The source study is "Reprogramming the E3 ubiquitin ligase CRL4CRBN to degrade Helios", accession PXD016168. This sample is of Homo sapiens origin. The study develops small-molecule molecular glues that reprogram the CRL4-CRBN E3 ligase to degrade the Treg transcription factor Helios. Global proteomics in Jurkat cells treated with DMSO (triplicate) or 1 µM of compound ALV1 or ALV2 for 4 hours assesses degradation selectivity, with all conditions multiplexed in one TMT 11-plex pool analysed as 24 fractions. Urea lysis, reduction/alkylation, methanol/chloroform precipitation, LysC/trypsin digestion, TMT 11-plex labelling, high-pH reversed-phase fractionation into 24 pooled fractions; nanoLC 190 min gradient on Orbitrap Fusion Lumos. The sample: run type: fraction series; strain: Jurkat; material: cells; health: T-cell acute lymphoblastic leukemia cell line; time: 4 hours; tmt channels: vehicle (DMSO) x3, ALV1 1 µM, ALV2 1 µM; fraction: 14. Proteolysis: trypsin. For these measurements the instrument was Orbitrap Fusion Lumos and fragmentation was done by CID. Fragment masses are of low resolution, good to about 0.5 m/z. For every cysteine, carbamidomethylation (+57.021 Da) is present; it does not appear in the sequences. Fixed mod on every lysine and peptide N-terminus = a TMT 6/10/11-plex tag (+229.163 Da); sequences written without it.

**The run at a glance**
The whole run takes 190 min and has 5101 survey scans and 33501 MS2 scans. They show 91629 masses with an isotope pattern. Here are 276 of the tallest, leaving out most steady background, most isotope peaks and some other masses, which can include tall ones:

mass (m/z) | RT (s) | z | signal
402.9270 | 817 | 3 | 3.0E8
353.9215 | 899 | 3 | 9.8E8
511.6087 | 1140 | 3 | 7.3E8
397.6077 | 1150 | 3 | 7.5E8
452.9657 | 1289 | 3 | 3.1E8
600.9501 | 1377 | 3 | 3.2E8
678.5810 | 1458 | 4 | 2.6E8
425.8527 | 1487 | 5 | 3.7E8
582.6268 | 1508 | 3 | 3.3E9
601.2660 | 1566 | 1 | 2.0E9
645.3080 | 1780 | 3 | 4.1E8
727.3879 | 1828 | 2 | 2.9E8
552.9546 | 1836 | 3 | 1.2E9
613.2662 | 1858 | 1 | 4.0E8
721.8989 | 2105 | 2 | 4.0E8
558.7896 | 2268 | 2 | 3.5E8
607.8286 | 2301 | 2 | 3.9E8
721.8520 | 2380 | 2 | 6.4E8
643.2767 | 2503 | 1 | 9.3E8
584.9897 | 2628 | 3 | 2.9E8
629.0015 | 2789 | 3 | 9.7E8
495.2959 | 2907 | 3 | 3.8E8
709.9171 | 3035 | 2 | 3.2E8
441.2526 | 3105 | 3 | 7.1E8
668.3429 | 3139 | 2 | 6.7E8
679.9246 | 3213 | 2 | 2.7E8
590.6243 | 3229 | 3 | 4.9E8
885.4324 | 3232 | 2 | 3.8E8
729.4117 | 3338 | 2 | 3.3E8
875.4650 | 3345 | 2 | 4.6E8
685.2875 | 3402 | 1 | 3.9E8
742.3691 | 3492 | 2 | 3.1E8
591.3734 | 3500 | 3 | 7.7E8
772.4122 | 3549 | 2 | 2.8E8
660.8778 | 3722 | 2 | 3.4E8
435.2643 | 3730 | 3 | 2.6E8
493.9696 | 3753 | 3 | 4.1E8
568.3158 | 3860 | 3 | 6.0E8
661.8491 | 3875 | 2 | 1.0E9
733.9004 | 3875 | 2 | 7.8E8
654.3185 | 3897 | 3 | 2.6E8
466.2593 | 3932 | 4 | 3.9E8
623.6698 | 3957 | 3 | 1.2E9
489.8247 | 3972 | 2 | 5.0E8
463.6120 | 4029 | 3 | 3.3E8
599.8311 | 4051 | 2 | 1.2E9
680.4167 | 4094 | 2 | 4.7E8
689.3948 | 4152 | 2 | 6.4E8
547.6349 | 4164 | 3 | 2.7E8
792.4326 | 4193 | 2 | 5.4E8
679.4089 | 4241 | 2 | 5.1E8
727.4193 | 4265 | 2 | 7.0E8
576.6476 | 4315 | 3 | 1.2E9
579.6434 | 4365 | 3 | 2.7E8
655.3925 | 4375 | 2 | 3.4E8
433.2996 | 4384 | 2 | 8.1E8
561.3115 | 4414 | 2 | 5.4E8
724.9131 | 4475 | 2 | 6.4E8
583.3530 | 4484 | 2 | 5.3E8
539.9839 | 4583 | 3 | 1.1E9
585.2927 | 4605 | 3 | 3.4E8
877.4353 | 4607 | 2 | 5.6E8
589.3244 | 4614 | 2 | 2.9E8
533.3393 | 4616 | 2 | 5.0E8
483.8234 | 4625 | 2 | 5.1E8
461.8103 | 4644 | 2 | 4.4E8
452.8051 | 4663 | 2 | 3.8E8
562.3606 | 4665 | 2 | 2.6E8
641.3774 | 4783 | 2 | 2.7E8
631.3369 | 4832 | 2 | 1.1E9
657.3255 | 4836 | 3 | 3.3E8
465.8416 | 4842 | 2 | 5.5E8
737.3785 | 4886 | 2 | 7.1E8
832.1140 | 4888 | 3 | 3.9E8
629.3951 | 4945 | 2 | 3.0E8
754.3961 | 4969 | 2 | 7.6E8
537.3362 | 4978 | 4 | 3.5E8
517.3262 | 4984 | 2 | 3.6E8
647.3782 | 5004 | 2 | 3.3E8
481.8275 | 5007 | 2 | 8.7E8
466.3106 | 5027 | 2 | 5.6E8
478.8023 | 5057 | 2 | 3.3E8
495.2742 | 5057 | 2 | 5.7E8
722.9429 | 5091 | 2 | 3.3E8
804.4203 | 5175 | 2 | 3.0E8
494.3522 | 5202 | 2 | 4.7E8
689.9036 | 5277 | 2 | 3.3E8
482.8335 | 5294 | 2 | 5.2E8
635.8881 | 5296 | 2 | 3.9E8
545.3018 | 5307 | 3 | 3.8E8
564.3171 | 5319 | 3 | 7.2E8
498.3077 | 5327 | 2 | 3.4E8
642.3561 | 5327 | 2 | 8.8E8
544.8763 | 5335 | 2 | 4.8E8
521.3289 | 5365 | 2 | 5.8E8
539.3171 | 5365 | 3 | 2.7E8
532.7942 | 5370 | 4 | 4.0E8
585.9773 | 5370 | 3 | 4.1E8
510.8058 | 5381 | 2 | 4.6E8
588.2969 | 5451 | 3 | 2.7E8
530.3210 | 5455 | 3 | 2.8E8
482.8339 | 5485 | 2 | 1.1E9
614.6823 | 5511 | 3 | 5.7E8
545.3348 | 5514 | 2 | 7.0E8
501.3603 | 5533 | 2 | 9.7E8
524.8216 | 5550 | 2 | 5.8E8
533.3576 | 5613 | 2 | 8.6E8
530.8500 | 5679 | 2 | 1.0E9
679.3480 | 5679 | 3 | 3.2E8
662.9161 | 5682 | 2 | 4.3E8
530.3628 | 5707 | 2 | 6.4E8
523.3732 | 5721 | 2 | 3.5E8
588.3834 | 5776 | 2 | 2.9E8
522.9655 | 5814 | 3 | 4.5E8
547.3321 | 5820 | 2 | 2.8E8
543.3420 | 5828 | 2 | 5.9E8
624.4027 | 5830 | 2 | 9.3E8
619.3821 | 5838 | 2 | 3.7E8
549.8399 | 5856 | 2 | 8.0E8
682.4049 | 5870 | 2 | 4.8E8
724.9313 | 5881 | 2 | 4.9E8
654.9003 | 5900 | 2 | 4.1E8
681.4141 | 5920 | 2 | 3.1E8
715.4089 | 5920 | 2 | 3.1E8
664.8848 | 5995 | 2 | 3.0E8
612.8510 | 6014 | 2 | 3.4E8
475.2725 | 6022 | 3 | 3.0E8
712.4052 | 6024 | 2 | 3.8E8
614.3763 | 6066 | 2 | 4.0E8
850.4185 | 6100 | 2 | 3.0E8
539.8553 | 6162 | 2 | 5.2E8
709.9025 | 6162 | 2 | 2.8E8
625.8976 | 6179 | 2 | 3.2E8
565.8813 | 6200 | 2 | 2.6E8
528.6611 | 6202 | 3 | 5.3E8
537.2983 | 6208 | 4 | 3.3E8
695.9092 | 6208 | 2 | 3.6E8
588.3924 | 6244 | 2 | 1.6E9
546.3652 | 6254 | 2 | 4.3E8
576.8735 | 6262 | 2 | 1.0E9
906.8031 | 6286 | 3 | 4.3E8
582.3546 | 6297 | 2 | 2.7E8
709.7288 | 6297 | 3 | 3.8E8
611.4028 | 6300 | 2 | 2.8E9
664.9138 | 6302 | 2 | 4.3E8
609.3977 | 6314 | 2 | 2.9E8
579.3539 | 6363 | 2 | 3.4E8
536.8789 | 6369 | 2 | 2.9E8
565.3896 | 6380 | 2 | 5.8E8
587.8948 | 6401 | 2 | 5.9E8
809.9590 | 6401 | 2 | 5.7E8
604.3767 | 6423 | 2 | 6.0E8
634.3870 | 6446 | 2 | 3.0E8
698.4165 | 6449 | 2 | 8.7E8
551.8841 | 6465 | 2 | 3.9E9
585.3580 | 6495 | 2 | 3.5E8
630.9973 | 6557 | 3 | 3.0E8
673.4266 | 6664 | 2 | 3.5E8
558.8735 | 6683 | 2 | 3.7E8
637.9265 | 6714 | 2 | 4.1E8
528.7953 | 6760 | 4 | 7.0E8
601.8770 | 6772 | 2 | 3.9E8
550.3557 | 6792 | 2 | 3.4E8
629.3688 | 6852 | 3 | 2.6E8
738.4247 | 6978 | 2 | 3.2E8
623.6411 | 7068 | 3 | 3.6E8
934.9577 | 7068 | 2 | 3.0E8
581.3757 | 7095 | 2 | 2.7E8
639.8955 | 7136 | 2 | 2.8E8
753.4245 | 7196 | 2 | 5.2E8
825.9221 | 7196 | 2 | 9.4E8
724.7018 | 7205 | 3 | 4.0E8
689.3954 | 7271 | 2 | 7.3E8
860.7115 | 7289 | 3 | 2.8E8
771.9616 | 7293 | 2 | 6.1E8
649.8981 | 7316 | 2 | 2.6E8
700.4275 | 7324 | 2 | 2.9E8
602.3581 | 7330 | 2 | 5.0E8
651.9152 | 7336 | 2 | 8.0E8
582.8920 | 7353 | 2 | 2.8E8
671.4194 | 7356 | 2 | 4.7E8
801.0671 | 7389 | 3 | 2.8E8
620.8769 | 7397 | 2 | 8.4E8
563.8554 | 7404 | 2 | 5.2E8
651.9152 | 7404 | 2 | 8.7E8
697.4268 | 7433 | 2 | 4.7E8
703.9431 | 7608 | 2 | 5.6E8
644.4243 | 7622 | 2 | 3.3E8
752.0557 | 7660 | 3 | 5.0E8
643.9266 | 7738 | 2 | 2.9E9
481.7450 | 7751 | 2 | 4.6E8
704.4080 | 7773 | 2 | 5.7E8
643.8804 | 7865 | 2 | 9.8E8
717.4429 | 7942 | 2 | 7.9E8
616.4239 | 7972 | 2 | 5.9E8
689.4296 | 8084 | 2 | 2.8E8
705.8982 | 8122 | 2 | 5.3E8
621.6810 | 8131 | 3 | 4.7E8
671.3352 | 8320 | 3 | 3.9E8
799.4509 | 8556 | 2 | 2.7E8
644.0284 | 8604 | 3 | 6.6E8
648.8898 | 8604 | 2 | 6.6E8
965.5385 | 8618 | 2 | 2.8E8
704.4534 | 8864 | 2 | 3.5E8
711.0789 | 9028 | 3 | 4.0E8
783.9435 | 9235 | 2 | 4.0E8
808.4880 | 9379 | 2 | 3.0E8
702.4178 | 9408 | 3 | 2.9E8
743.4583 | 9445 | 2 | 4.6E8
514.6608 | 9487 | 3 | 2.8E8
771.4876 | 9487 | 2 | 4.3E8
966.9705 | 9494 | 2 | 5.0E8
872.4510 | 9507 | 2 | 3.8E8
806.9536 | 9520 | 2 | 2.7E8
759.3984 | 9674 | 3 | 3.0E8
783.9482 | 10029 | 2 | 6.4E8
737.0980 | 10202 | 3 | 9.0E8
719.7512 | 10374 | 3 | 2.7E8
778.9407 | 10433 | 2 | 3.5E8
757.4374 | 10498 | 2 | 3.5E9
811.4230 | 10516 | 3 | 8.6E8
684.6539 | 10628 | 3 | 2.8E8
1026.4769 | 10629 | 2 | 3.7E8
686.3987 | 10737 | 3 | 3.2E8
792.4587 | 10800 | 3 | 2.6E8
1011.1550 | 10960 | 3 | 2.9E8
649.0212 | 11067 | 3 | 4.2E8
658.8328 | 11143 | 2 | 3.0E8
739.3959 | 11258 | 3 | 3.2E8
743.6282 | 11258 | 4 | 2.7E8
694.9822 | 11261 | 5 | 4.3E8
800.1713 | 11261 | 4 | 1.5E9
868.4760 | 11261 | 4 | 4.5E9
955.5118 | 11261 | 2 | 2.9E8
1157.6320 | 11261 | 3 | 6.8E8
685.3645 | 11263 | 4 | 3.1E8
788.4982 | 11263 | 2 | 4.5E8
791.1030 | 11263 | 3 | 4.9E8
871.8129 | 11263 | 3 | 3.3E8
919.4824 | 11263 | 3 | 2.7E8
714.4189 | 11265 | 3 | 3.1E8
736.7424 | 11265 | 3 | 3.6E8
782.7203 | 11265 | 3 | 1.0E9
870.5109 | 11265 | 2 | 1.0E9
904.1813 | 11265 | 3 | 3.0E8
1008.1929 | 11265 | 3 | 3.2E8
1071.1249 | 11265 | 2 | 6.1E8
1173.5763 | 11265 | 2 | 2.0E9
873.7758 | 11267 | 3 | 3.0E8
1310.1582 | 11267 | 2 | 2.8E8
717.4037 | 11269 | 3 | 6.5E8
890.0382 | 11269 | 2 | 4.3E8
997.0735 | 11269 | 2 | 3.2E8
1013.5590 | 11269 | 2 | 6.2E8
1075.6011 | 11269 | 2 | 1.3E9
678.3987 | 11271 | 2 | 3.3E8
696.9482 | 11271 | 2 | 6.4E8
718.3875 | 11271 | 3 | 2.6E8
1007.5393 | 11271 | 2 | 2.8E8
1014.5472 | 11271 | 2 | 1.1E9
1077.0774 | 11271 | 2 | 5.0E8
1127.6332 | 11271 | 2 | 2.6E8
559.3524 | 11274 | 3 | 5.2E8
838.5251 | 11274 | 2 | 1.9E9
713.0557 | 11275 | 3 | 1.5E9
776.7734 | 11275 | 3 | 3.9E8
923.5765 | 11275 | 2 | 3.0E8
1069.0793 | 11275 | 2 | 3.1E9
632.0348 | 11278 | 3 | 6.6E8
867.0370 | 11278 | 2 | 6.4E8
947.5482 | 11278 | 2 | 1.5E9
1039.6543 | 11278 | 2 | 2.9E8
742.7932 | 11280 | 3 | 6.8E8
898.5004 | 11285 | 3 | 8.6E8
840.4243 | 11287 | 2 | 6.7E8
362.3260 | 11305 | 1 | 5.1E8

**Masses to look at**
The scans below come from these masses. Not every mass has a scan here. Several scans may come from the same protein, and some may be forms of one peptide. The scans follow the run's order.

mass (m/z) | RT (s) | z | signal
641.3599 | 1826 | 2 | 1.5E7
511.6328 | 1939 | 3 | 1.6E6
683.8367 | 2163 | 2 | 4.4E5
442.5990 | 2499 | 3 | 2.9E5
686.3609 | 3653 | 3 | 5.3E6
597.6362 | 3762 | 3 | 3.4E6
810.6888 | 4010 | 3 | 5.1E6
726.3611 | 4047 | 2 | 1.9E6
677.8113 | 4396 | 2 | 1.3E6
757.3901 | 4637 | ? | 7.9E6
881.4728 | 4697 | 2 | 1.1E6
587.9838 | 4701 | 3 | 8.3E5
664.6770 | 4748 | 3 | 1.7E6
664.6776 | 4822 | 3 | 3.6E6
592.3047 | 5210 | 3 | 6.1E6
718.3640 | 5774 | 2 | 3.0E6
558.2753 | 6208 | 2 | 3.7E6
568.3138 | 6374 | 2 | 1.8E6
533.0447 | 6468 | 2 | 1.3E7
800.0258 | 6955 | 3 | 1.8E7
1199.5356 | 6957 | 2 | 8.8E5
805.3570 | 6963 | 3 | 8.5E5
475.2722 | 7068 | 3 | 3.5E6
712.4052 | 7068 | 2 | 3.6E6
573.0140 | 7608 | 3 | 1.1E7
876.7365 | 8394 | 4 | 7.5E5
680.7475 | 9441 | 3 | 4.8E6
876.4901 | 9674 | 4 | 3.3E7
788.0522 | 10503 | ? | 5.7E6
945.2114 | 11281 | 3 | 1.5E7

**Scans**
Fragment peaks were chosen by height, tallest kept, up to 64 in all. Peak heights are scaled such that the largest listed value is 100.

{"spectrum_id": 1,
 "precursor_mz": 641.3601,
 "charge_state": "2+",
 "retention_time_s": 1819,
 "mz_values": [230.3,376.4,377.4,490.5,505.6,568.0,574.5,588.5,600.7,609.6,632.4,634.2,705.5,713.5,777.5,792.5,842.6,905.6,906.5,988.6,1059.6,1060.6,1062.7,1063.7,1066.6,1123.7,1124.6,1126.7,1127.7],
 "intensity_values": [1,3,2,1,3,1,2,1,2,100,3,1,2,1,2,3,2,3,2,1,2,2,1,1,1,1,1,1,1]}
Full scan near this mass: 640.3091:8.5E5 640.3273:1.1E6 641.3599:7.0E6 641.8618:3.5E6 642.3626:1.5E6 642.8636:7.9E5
Top hit: M(ox)LSAEEK (0.90)
Protein: Hemoglobin fetal subunit beta (P02081, Bos taurus) (or a close relative), a common contaminant
Ion assignments:
y1	376.4
y2	505.6
y5	792.5
y6	905.6
b5	777.5
precursor-H2O++	632.4

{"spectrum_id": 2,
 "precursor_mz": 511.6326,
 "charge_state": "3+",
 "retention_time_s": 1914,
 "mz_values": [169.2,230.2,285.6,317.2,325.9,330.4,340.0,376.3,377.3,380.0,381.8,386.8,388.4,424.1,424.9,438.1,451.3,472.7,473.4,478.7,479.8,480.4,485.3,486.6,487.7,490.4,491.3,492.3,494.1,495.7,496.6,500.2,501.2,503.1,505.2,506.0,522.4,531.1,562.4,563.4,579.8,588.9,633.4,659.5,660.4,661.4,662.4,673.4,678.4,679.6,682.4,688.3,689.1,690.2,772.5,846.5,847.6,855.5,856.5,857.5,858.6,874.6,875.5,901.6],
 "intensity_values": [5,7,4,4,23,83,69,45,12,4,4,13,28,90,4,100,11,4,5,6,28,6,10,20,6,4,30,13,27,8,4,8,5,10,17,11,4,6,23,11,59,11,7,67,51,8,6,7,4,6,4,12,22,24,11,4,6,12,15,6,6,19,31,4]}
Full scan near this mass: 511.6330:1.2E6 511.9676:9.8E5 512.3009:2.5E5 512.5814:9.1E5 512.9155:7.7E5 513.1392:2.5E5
Top hit: RYEPVPADK (0.99)
Protein: Shiftless antiviral inhibitor of ribosomal frameshifting protein (SHFL, Q9NUL5)
Ion assignments:
y1	376.3
y2	491.3
y3	562.4
y4	659.5
y4++	330.4
y6	855.5
b3	678.4
b3++	340.0
b4++	388.4
b5	874.6
b5++	438.1
b6++	486.6
b8++	579.8
y2-H2O	473.4
b5-H2O	856.5
y1 isotope	377.3
y2 isotope	492.3
y3 isotope	563.4

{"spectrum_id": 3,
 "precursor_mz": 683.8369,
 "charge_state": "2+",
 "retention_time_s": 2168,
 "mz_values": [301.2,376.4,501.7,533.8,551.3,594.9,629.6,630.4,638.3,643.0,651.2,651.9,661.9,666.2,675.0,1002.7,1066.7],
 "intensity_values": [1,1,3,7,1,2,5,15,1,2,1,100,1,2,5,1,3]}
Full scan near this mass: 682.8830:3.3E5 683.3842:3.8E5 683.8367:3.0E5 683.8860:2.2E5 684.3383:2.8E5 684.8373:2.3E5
Top hit: M(ox)RPGEATLSC (0.90)
Protein: tRNA (guanine-N(7)-)-methyltransferase non-catalytic subunit WDR4 (WDR4, P57081)
Ion assignments:
b3	630.4
precursor-H2O++	675.0

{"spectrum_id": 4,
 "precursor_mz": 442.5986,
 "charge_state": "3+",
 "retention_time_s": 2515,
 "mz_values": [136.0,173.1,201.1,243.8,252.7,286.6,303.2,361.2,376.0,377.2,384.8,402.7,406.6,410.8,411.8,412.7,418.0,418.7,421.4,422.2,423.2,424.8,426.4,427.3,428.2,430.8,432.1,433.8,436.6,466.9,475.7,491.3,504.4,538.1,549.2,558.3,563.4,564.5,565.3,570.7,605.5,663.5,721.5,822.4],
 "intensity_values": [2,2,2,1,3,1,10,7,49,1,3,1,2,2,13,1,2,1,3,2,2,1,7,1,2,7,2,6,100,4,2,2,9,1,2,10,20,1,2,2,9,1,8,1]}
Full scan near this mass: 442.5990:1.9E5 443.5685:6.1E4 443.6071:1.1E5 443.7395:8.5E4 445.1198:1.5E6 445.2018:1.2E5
Top hit: TNIYTQK (0.95)
Protein: STING ER exit protein (STEEP1, Q9H5V9)
Ion assignments:
y2	504.4
y2++	252.7
y3	605.5
y4++	384.8
b3	558.3
b4	721.5
b4++	361.2
b5	822.4
b5++	411.8
b6++	475.7
y4-H2O++	376.0
b2-NH3	428.2
b6-H2O++	466.9
a1 or y3++	303.2
precursor-H2O+++	436.6
imm Y	136.0

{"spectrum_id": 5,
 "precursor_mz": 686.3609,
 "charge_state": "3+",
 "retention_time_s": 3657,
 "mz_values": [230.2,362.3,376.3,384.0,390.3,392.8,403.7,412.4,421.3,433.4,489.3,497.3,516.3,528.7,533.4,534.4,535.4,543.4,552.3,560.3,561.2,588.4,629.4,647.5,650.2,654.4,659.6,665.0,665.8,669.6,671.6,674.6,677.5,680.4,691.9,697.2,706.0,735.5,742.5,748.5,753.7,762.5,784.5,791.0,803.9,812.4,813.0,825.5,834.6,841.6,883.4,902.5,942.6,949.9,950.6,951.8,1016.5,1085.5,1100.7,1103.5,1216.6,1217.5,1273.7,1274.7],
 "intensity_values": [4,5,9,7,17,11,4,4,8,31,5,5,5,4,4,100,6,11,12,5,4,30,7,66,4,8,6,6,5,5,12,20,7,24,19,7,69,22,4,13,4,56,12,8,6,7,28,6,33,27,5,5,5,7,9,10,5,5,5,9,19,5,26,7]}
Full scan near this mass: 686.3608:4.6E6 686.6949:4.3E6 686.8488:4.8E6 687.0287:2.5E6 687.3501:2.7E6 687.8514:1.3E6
Top hit: CPTPGCNSLGHLTGK (0.99)
Protein: Histone acetyltransferase KAT7 (KAT7, O95251)
Ion assignments:
y1	376.3
y2	433.4
y3	534.4
y4	647.5
y5	784.5
y5++	392.8
y6	841.6
y6++	421.3
y12++	735.5
y14++	834.6
b1	390.3
b3	588.4
b5	742.5
b6	902.5
b7	1016.5
b8	1103.5
b8++	552.3
b9	1216.6
b10	1273.7
b11++	706.0
b12++	762.5
b13++	813.0
y4-H2O	629.4
y14-H2O++	825.5
b8-H2O	1085.5
b8-H2O++	543.4
b13-H2O++	803.9
a1	362.3
a3	560.3
precursor-H2O+++	680.4
y3 isotope	535.4
b9 isotope	1217.5
b10 isotope	1274.7

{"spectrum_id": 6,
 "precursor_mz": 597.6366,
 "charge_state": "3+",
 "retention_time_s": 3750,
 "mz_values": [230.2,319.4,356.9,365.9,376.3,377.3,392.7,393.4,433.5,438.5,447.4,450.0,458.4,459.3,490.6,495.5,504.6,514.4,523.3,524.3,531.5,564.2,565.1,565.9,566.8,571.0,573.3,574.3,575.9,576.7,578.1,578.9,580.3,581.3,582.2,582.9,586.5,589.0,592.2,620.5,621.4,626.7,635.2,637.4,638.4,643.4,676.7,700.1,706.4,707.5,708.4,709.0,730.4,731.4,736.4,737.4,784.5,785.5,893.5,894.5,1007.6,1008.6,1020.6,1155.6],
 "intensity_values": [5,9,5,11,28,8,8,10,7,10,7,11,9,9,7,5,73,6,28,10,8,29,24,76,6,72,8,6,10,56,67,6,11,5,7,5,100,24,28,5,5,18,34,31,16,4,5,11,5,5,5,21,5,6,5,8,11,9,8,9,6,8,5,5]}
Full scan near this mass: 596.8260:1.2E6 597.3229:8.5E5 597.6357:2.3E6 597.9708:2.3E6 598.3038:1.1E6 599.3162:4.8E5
Top hit: FHESYNFNM(ox)K (0.99)
Protein: Histone acetyltransferase KAT7 (KAT7, O95251)
Ion assignments:
y1	376.3
y2	523.3
y3	637.4
y3++	319.4
y4	784.5
y4++	392.7
y5++	450.0
y6++	531.5
b2	514.4
b3	643.4
b4	730.4
b4++	365.9
b5	893.5
b5++	447.4
b6	1007.6
b6++	504.6
b7++	578.1
b8++	635.2
y7-H2O++	565.9
b5-H2O++	438.5
y2 isotope	524.3
y3 isotope	638.4

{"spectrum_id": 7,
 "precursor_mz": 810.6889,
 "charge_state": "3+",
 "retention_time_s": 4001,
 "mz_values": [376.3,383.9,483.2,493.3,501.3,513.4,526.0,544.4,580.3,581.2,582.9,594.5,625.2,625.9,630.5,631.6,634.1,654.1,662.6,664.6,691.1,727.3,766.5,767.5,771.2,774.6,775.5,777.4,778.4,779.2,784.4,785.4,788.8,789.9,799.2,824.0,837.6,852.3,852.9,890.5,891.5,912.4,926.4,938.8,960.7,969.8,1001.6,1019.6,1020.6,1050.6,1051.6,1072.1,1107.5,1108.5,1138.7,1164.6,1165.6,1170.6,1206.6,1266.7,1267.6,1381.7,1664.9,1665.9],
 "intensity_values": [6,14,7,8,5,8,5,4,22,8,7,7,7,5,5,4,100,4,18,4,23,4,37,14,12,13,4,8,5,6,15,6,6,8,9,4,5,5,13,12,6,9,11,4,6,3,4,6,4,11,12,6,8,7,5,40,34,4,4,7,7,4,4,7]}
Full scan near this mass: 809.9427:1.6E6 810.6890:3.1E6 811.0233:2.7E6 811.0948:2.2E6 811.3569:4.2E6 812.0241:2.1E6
Top hit: GDVEM(ox)LCGGPPCQGFSGM(ox)NR (0.99)
Protein: DNA (cytosine-5)-methyltransferase 1 (DNMT1, P26358)
Ion assignments:
y4	493.3
y5	580.3
y6	727.3
y7	784.4
y8	912.4
y11	1266.7
y11++	634.1
y12++	662.6
y13++	691.1
y14++	771.2
b3	501.3
b4	630.5
b5	777.4
b6	890.5
b7	1050.6
b8	1107.5
b9	1164.6
b13++	824.0
b15++	926.4
b3-H2O	483.2
y5 isotope	581.2
b5 isotope	778.4
y7 isotope	785.4
b6 isotope	891.5
b9 isotope	1165.6

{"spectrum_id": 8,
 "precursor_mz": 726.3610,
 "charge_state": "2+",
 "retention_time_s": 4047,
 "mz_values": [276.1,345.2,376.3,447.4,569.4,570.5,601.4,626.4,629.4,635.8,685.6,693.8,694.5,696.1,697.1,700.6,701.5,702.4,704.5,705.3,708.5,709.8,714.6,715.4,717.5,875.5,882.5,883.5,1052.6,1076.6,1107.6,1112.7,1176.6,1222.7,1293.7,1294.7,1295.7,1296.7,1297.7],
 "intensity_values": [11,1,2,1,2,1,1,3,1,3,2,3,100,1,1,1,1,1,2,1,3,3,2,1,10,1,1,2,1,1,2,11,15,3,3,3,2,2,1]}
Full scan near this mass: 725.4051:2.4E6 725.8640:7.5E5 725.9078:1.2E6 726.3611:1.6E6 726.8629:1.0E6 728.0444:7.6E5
Top hit: DGNIM(ox)VWDTR (0.90)
Protein: Denticleless protein homolog (DTL, Q9NZJ0)
Ion assignments:
y2	276.1
b8	1176.6
precursor-H2O++	717.5

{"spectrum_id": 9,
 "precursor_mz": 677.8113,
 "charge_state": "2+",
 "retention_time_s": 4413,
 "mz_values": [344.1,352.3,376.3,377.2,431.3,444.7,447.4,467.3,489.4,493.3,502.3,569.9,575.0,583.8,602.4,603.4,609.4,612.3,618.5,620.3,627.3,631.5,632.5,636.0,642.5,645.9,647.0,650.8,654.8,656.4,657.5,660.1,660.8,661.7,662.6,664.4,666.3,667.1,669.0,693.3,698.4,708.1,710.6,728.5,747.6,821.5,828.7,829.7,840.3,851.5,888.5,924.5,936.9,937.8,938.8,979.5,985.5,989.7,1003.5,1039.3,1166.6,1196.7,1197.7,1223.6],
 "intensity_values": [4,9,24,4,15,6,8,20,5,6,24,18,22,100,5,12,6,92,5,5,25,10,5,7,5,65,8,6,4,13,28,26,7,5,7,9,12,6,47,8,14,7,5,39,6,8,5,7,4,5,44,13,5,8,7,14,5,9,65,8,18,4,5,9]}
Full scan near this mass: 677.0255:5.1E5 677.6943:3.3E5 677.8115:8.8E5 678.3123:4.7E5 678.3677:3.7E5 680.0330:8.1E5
Top hit: NSPEACDYGL (0.99)
Protein: Glutathione S-transferase omega-1 (GSTO1, P78417)
Ion assignments:
y3	352.3
y4	467.3
y5	627.3
y6	698.4
y8	924.5
b2	431.3
b4	657.5
b5	728.5
b6	888.5
b7	1003.5
b8	1166.6
b9	1223.6
y5-H2O	609.4
b5-H2O	710.6
b7-H2O	985.5
precursor-H2O++	669.0

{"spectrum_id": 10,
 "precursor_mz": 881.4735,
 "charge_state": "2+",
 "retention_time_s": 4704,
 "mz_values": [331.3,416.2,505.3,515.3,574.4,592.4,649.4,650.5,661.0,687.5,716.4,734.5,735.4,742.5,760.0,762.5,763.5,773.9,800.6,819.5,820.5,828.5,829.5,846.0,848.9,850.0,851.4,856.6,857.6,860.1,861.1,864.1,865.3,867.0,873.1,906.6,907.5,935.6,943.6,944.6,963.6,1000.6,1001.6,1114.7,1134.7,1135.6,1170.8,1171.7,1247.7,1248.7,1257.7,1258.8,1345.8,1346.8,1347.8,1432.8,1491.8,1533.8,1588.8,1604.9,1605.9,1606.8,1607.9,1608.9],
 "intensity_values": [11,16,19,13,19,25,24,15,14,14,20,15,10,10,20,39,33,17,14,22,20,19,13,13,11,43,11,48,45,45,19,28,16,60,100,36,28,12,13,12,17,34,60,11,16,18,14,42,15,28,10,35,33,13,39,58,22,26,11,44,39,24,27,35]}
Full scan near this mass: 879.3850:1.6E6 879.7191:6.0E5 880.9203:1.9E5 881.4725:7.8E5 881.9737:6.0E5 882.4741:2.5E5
Top hit: TSSSGLGSPMIVGSPR (0.99)
Protein: Myeloid-associated differentiation marker (MYADM, Q96S97)
Ion assignments:
y4	416.2
y5	515.3
y8	856.6
y9	943.6
y10	1000.6
y12	1170.8
y13	1257.7
y15++	716.4
b1	331.3
b3	505.3
b4	592.4
b5	649.4
b6	762.5
b7	819.5
b8	906.6
b10	1134.7
b11	1247.7
y7-NH3	742.5
b4-H2O	574.4
a6	734.5

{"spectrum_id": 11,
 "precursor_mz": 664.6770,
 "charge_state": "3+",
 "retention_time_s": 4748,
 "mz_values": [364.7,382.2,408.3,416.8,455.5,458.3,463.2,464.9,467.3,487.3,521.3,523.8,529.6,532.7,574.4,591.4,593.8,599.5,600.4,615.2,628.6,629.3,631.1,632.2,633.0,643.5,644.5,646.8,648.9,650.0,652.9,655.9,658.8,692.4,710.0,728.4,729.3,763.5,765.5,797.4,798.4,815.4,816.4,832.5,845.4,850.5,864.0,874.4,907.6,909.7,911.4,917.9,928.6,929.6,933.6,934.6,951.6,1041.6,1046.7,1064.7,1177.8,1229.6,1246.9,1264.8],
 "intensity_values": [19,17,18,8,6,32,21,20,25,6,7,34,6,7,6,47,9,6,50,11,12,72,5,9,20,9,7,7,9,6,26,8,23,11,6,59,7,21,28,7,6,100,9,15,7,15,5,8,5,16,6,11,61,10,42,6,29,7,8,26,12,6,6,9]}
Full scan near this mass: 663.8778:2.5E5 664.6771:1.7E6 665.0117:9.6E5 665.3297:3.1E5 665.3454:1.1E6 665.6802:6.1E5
Top hit: EQLYSTILSHQCQR (0.99)
Protein: G-protein-signaling modulator 3 (GPSM3, Q9Y4H4)
Ion assignments:
y3	463.2
y4	591.4
y5	728.4
y5++	364.7
y6	815.4
y6++	408.3
y7	928.6
y7++	464.9
y8	1041.6
y8++	521.3
y10	1229.6
y10++	615.2
b2	487.3
b3	600.4
b4	763.5
b5	850.5
b6	951.6
b7	1064.7
b8	1177.8
b9	1264.8
b9++	633.0
b11++	765.5
b12++	845.4
b13++	909.7
y4-NH3	574.4
y6-H2O	797.4
b5-H2O	832.5
b6-H2O	933.6
b7-H2O	1046.7
b7-H2O++	523.8
precursor-H2O+++	658.8
y5 isotope	729.3
y6 isotope	816.4
y7 isotope	929.6

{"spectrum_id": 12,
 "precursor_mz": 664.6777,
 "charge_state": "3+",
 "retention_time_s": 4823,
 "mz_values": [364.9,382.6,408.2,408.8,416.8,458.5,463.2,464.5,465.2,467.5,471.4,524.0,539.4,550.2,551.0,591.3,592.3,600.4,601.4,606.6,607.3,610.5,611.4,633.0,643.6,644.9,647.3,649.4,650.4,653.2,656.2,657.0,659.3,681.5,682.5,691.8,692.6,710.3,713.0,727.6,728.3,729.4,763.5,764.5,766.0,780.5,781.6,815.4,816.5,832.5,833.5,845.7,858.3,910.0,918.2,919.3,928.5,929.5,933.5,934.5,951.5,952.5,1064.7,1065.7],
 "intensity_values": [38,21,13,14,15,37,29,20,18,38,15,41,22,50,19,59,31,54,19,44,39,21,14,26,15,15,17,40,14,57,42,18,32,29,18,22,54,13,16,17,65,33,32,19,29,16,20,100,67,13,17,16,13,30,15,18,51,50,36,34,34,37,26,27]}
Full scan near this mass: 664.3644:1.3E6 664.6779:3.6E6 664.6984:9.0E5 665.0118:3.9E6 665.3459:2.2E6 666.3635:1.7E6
Same precursor as scan 11. Recurring here: scan 11's b9++, b12++, y3, y4, y5, y5++, y6 and y7.
Top hit: EQLYSTILSHQCQR (0.99)
Protein: G-protein-signaling modulator 3 (GPSM3, Q9Y4H4)
Ion assignments:
y3	463.2
y4	591.3
y5	728.3
y5++	364.9
y6	815.4
y7	928.5
b3	600.4
b4	763.5
b6	951.5
b7	1064.7
b9++	633.0
b12++	845.7
b5-H2O	832.5
b5-NH3	833.5
b6-H2O	933.5
b7-H2O++	524.0
b3 isotope	601.4
y5 isotope	729.4
b4 isotope	764.5
y6 isotope	816.5

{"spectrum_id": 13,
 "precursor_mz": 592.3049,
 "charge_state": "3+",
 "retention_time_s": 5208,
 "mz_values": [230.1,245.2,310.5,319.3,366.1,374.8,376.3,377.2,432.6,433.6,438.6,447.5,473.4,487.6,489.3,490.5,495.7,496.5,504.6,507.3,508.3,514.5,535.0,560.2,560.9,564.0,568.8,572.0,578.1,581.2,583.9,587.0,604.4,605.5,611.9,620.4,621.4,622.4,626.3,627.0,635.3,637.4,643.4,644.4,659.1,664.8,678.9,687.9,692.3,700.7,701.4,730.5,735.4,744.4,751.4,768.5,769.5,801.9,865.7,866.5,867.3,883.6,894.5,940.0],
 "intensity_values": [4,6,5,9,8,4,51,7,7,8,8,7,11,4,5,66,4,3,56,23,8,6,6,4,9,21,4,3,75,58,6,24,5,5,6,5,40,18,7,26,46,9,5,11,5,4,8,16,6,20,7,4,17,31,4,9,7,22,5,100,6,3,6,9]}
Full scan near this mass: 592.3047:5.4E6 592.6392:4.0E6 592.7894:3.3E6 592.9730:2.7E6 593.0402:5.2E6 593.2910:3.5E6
Relative to scan 6, the neutral mass is about 16.00 Da lighter. Shared peaks include that scan's b3, b4, b4++, b5++, b6++, b7++ and y1. Shifted by that mass: scan 6's y2 to 507.3, y3 to 621.4, y4 to 768.5.
Top hit: FHESYNFNMK (0.99)
Protein: Histone acetyltransferase KAT7 (KAT7, O95251)
Ion assignments:
y1	376.3
y2	507.3
y3	621.4
y4	768.5
b3	643.4
b4	730.5
b4++	366.1
b5++	447.5
b6++	504.6
b7++	578.1
b9++	700.7
y2-H2O	489.3
y4-NH3	751.4
y2 isotope	508.3
y3 isotope	622.4

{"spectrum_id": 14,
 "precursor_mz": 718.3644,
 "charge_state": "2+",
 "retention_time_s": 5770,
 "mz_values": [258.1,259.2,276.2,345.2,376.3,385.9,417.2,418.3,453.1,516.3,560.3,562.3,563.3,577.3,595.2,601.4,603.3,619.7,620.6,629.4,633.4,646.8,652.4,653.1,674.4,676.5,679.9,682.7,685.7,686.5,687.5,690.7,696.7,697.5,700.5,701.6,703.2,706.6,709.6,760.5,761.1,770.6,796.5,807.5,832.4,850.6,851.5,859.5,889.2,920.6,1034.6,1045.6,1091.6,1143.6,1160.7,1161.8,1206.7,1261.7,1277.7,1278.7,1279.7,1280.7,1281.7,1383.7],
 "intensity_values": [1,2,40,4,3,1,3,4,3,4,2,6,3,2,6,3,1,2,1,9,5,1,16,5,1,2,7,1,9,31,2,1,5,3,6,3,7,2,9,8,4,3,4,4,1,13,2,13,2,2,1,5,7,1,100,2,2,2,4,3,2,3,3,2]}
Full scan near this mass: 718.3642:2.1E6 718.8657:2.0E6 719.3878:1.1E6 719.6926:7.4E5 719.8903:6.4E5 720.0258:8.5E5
Top hit: DGNIMVWDTR (0.99)
Protein: Denticleless protein homolog (DTL, Q9NZJ0)
Ion assignments:
y2	276.2
y4	577.3
y6	807.5
y9	1091.6
b1	345.2
b3	516.3
b4	629.4
b5	760.5
b6	859.5
b7	1045.6
b8	1160.7
b9	1261.7
y2-NH3	259.2
b8-NH3	1143.6
a4	601.4
precursor-H2O++	709.6
b8 isotope	1161.8

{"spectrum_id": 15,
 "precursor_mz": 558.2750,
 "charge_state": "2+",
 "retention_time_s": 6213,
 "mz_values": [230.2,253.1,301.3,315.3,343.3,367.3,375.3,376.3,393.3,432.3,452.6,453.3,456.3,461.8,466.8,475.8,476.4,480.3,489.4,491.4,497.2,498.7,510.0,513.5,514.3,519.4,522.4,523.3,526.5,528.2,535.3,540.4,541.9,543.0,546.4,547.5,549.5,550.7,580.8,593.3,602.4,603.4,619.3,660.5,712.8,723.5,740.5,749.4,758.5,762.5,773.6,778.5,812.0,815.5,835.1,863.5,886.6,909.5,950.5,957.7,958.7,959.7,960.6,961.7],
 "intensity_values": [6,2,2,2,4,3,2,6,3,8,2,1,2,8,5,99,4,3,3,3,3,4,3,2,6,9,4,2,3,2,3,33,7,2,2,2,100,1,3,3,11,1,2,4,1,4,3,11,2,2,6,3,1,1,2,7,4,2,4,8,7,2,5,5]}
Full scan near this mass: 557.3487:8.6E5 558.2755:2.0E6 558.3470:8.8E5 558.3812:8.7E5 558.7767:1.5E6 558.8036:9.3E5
Top hit: AMGIM(ox)NSF (0.99)
Protein: Histone H2B type 1-D (H2BC5, P58876) (or a close relative)
Ion assignments:
y2	253.1
y3	367.3
y4	514.3
b1	301.3
b2	432.3
b3	489.4
b4	602.4
b5	749.4
b6	863.5
b7	950.5
y4-NH3	497.2
precursor-H2O++	549.5
b4 isotope	603.4

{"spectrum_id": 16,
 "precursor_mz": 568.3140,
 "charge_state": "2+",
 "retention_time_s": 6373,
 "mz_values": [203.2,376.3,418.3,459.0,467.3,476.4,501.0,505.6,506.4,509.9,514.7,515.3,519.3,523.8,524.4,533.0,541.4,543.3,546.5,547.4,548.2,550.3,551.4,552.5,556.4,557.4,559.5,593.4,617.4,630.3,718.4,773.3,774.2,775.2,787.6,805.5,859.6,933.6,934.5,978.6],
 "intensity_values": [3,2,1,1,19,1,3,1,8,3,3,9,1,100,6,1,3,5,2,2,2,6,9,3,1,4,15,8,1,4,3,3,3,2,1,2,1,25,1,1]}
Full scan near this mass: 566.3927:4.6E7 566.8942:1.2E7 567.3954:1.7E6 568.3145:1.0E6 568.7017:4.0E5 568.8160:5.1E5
Top hit: no peptide assigned

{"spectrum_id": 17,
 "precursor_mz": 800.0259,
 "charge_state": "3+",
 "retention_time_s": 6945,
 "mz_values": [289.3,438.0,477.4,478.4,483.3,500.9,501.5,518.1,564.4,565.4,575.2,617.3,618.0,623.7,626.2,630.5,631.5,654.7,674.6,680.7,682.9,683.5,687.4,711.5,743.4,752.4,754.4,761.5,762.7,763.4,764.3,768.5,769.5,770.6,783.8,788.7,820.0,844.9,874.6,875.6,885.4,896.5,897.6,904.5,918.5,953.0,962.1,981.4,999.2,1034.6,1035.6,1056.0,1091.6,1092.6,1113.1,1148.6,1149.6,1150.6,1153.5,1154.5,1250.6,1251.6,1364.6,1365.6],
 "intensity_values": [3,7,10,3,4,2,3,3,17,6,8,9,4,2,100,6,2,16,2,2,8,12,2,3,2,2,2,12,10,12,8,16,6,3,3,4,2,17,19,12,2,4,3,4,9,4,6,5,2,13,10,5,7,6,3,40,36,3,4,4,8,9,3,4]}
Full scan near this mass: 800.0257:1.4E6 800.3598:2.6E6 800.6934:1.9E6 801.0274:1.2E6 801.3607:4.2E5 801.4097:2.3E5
Top hit: GDVEMLCGGPPCQGFSGMNR (0.99)
Protein: DNA (cytosine-5)-methyltransferase 1 (DNMT1, P26358)
Ion assignments:
y2	289.3
y4	477.4
y5	564.4
y6	711.5
y7	768.5
y8	896.5
y10	1153.5
y11	1250.6
y11++	626.2
y12++	654.7
y13	1364.6
y13++	682.9
y18++	999.2
b3	501.5
b4	630.5
b5	761.5
b6	874.6
b7	1034.6
b8	1091.6
b9	1148.6
b9++	575.2
b14++	844.9
b3-H2O	483.3
y4 isotope	478.4
y5 isotope	565.4
b4 isotope	631.5
y7 isotope	769.5
b6 isotope	875.6
y8 isotope	897.6
b7 isotope	1035.6
b8 isotope	1092.6
b9 isotope	1149.6

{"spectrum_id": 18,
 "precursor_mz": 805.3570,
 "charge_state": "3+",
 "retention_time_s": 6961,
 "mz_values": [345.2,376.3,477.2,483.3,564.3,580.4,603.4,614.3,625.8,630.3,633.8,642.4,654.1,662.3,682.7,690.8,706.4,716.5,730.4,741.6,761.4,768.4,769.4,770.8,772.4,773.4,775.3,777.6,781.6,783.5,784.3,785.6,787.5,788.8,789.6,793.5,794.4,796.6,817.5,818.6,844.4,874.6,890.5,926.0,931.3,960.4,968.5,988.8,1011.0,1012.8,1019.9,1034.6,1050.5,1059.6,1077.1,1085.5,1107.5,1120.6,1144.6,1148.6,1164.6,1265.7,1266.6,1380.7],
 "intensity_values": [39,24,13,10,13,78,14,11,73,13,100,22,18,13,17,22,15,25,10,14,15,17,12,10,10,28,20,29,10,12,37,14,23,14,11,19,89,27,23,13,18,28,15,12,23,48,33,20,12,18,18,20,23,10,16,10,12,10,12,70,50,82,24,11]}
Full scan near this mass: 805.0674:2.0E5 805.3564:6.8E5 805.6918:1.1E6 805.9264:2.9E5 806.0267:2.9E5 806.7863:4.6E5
Compared with scan 7, the neutral mass is about 16.00 Da lighter. The peaks in common include that scan's b4, y5, y7, y11++, y12++, y13++ and y14++. Shifted by that mass: that scan's b5 to 761.4, b6 to 874.6, b7 to 1034.6, b9 to 1148.6.
Top hit: GDVEMLCGGPPCQGFSGM(ox)NR (0.80); or GDVEM(ox)LCGGPPCQGFSGMNR (0.10)
Localization is not certain.
Protein: DNA (cytosine-5)-methyltransferase 1 (DNMT1, P26358)
Ion assignments, taking the likeliest candidate:
y5	580.4
y7	784.3
y11++	633.8
y12++	662.3
y13	1380.7
y13++	690.8
y14++	770.8
b4	630.3
b5	761.4
b6	874.6
b7	1034.6
b9	1148.6
b14++	844.4
b3-H2O	483.3
b19++ or a9	1120.6

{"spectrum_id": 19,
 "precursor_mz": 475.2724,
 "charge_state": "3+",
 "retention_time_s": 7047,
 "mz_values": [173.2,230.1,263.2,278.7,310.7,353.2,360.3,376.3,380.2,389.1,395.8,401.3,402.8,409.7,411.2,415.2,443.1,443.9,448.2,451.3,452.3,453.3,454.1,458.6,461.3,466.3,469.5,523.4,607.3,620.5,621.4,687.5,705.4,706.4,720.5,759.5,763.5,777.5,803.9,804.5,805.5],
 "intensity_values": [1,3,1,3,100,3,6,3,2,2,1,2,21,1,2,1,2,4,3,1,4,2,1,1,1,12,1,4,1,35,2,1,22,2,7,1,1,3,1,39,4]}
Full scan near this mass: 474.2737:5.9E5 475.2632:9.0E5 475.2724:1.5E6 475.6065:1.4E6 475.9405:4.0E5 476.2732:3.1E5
Top hit: VDFNVPM(ox)K (0.90); or M(ox)GATPTPFK (0.05)
More than one sequence is compatible with the scan.
Protein: Phosphoglycerate kinase 1 (PGK1, P00558) (or a close relative)
Ion assignments, taking the likeliest candidate:
y1	376.3
y2	523.4
y3	620.5
y3++	310.7
y4++	360.3
b4	705.4
b4++	353.2
b5	804.5
b5++	402.8
y3 isotope	621.4
b4 isotope	706.4
b5 isotope	805.5

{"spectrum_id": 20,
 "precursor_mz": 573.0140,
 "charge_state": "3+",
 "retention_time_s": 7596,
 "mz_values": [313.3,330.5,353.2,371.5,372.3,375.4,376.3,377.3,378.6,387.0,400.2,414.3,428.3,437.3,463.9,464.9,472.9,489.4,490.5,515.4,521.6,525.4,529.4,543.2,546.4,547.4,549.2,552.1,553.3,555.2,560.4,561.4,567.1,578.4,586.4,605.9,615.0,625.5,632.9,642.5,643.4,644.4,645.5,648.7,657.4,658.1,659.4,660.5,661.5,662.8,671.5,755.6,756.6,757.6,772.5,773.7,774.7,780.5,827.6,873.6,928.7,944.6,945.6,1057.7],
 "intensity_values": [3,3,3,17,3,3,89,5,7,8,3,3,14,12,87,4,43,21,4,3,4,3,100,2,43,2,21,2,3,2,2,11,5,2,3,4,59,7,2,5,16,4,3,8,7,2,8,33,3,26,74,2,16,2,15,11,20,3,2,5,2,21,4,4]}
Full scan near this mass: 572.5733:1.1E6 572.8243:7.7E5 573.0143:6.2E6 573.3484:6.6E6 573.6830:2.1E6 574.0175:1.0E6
Top hit: SDQVITAINGIK (0.99)
Protein: Polyribonucleotide nucleotidyltransferase 1, mitochondrial (PNPT1, Q8TCS8)
Ion assignments:
y1	376.3
y2	489.4
y3	546.4
y4	660.5
b3	560.4
b4	659.4
b5	772.5
b6	873.6
b6++	437.3
b7	944.6
b7++	472.9
b8	1057.7
b8++	529.4
b9++	586.4
b10++	615.0
b11++	671.5
y5-NH3	756.6
y6-NH3	827.6
y7-NH3	928.7
b6-H2O++	428.3
b7-H2O++	463.9
b10-H2O++	605.9
y10++ or y4-NH3	643.4
y1 isotope	377.3
y2 isotope	490.5
y3 isotope	547.4
y4 isotope	661.5
y5-NH3 isotope	757.6

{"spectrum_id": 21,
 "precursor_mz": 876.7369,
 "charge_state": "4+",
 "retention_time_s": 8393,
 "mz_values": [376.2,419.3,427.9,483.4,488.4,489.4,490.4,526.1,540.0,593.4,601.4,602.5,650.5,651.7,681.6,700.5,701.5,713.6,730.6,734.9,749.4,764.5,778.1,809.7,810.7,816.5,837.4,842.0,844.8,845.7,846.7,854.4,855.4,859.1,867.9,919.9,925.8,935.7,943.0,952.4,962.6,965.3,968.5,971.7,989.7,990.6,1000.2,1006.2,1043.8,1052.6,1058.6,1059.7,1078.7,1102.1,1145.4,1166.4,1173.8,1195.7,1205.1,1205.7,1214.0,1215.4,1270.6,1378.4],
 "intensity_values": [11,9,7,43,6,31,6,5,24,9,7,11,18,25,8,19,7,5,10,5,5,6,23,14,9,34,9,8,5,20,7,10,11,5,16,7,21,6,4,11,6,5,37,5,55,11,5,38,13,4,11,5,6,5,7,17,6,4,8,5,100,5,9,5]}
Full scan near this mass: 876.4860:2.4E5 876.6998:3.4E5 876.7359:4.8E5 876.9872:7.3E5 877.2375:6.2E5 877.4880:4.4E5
Top hit: EEIVHQLPSN(deam)KPEELENNVDQILK (0.60); or EEIVHQLPSNKPEELEN(deam)NVDQILK (0.20); or EEIVHQLPSNKPEELENN(deam)VDQILK (0.15)
Localization is not certain.
Protein: Adenylate kinase isoenzyme 6 (AK6, Q9Y3D8)
Ion assignments, taking the likeliest candidate:
y1	376.2
y2	489.4
y3	602.5
y4	730.6
y5	845.7
y7	1058.6
y9++	651.7
y17++	1214.0
y17+++	809.7
y18++	1270.6
b2	488.4
b3	601.4
b4	700.5
b5	837.4
b5++	419.3
b6++	483.4
b7	1078.7
b7++	540.0
b11++	867.9
b15++	1102.1
b17+++	816.5
b18+++	854.4
b20+++	925.8
y4-NH3	713.6
b21+++ or y21+++	968.5
b22+++ or y22+++	1006.2
y2 isotope	490.4
b4 isotope	701.5
y5 isotope	846.7
y7 isotope	1059.7

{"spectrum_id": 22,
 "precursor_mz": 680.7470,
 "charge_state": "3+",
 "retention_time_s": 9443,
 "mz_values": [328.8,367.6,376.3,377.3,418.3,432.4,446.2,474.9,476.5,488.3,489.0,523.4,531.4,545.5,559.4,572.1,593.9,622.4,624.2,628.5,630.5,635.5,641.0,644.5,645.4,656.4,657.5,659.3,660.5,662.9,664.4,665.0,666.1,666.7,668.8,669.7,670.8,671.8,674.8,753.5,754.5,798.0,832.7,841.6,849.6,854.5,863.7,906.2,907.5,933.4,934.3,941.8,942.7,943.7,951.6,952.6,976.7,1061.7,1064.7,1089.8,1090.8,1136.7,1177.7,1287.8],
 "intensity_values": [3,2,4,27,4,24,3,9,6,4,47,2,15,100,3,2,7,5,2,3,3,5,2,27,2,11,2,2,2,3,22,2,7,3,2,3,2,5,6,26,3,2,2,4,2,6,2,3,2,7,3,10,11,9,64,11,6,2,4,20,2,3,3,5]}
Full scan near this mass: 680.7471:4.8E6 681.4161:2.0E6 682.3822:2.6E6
Top hit: KFELLPTPPLSPSR (0.99)
Protein: Myc proto-oncogene protein (MYC, P01106) (or a close relative)
Ion assignments:
y4	446.2
y5	559.4
y6	656.4
y6++	328.8
y7	753.5
y7++	377.3
y8	854.5
y9	951.6
y9++	476.5
y10	1064.7
y11	1177.7
b3	863.7
b3++	432.4
b4	976.7
b4++	489.0
b5	1089.8
b5++	545.5
b6++	593.9
b7	1287.8
b7++	644.5
b11++	841.6
y6 isotope	657.5
y7 isotope	754.5
y9 isotope	952.6
b5 isotope	1090.8

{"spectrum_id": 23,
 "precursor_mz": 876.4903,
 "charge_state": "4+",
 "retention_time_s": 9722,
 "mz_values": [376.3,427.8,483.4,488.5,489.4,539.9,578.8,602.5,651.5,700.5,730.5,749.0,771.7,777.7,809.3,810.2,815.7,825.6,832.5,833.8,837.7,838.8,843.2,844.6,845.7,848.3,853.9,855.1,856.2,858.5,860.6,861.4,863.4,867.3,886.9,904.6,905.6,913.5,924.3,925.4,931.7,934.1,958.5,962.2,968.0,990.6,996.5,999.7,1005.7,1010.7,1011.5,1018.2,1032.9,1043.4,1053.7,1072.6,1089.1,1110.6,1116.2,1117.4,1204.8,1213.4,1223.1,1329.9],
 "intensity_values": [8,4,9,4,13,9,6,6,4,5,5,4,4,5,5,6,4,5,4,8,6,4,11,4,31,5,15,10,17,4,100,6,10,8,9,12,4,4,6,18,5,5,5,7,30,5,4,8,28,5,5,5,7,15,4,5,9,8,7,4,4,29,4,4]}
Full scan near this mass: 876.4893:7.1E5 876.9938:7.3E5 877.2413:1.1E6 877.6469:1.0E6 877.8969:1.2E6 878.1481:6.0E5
Top hit: EEIVHQLPSNKPEELENNVDQILK (0.99)
Protein: Adenylate kinase isoenzyme 6 (AK6, Q9Y3D8)
Ion assignments:
y1	376.3
y2	489.4
y3	602.5
y4	730.5
y5	845.7
y17++	1213.4
b4	700.5
b6++	483.4
b7++	539.9
b18+++	853.9
b19++	1329.9
b19+++	886.9
b20+++	925.4
b21+++	968.0
b22+++	1005.7

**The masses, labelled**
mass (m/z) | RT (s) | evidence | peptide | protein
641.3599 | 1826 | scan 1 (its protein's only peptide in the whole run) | M(ox)LSAEEK | Hemoglobin fetal subunit beta (P02081) of Bos taurus (or a close relative), a contaminant (rests on one peptide)
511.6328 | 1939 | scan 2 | RYEPVPADK | SHFL
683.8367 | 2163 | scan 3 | M(ox)RPGEATLSC | WDR4
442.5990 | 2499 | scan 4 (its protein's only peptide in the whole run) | TNIYTQK | STEEP1 (rests on one peptide)
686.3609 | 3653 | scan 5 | CPTPGCNSLGHLTGK | KAT7
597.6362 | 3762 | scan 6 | FHESYNFNM(ox)K | KAT7
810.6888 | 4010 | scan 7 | GDVEM(ox)LCGGPPCQGFSGM(ox)NR | DNMT1
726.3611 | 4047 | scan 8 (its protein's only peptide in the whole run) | DGNIM(ox)VWDTR | DTL (rests on one peptide)
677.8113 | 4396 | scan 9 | NSPEACDYGL | GSTO1
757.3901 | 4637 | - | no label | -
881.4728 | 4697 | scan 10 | TSSSGLGSPMIVGSPR | MYADM
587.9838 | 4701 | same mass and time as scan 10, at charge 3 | TSSSGLGSPMIVGSPR | MYADM
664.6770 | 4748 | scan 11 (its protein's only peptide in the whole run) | EQLYSTILSHQCQR | GPSM3 (rests on one peptide)
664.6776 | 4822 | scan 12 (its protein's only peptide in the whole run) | EQLYSTILSHQCQR | GPSM3 (rests on one peptide)
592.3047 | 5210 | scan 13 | FHESYNFNMK | KAT7
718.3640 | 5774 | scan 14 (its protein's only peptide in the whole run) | DGNIMVWDTR | DTL (rests on one peptide)
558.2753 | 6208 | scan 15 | AMGIM(ox)NSF | H2BC5 (or a close relative)
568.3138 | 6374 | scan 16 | no label | -
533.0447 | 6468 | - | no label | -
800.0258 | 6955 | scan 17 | GDVEMLCGGPPCQGFSGMNR | DNMT1
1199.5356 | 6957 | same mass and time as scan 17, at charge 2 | GDVEMLCGGPPCQGFSGMNR | DNMT1
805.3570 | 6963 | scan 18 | GDVEMLCGGPPCQGFSGM(ox)NR (site uncertain) | DNMT1
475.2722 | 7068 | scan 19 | VDFNVPM(ox)K | PGK1 (or a close relative)
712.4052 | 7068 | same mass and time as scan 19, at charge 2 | VDFNVPM(ox)K | PGK1 (or a close relative)
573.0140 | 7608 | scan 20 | SDQVITAINGIK | PNPT1
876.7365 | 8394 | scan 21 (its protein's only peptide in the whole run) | EEIVHQLPSN(deam)KPEELENNVDQILK (site uncertain) | AK6 (rests on one peptide)
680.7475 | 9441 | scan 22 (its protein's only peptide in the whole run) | KFELLPTPPLSPSR | MYC (or a close relative) (rests on one peptide)
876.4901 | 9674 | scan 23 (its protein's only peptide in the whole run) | EEIVHQLPSNKPEELENNVDQILK | AK6 (rests on one peptide)
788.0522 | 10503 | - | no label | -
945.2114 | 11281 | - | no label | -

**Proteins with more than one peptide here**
- Scans 5, 6 and 13: 2 peptides of Histone acetyltransferase KAT7 (KAT7, O95251). These scans cover residues 175-199 of its 611 residues.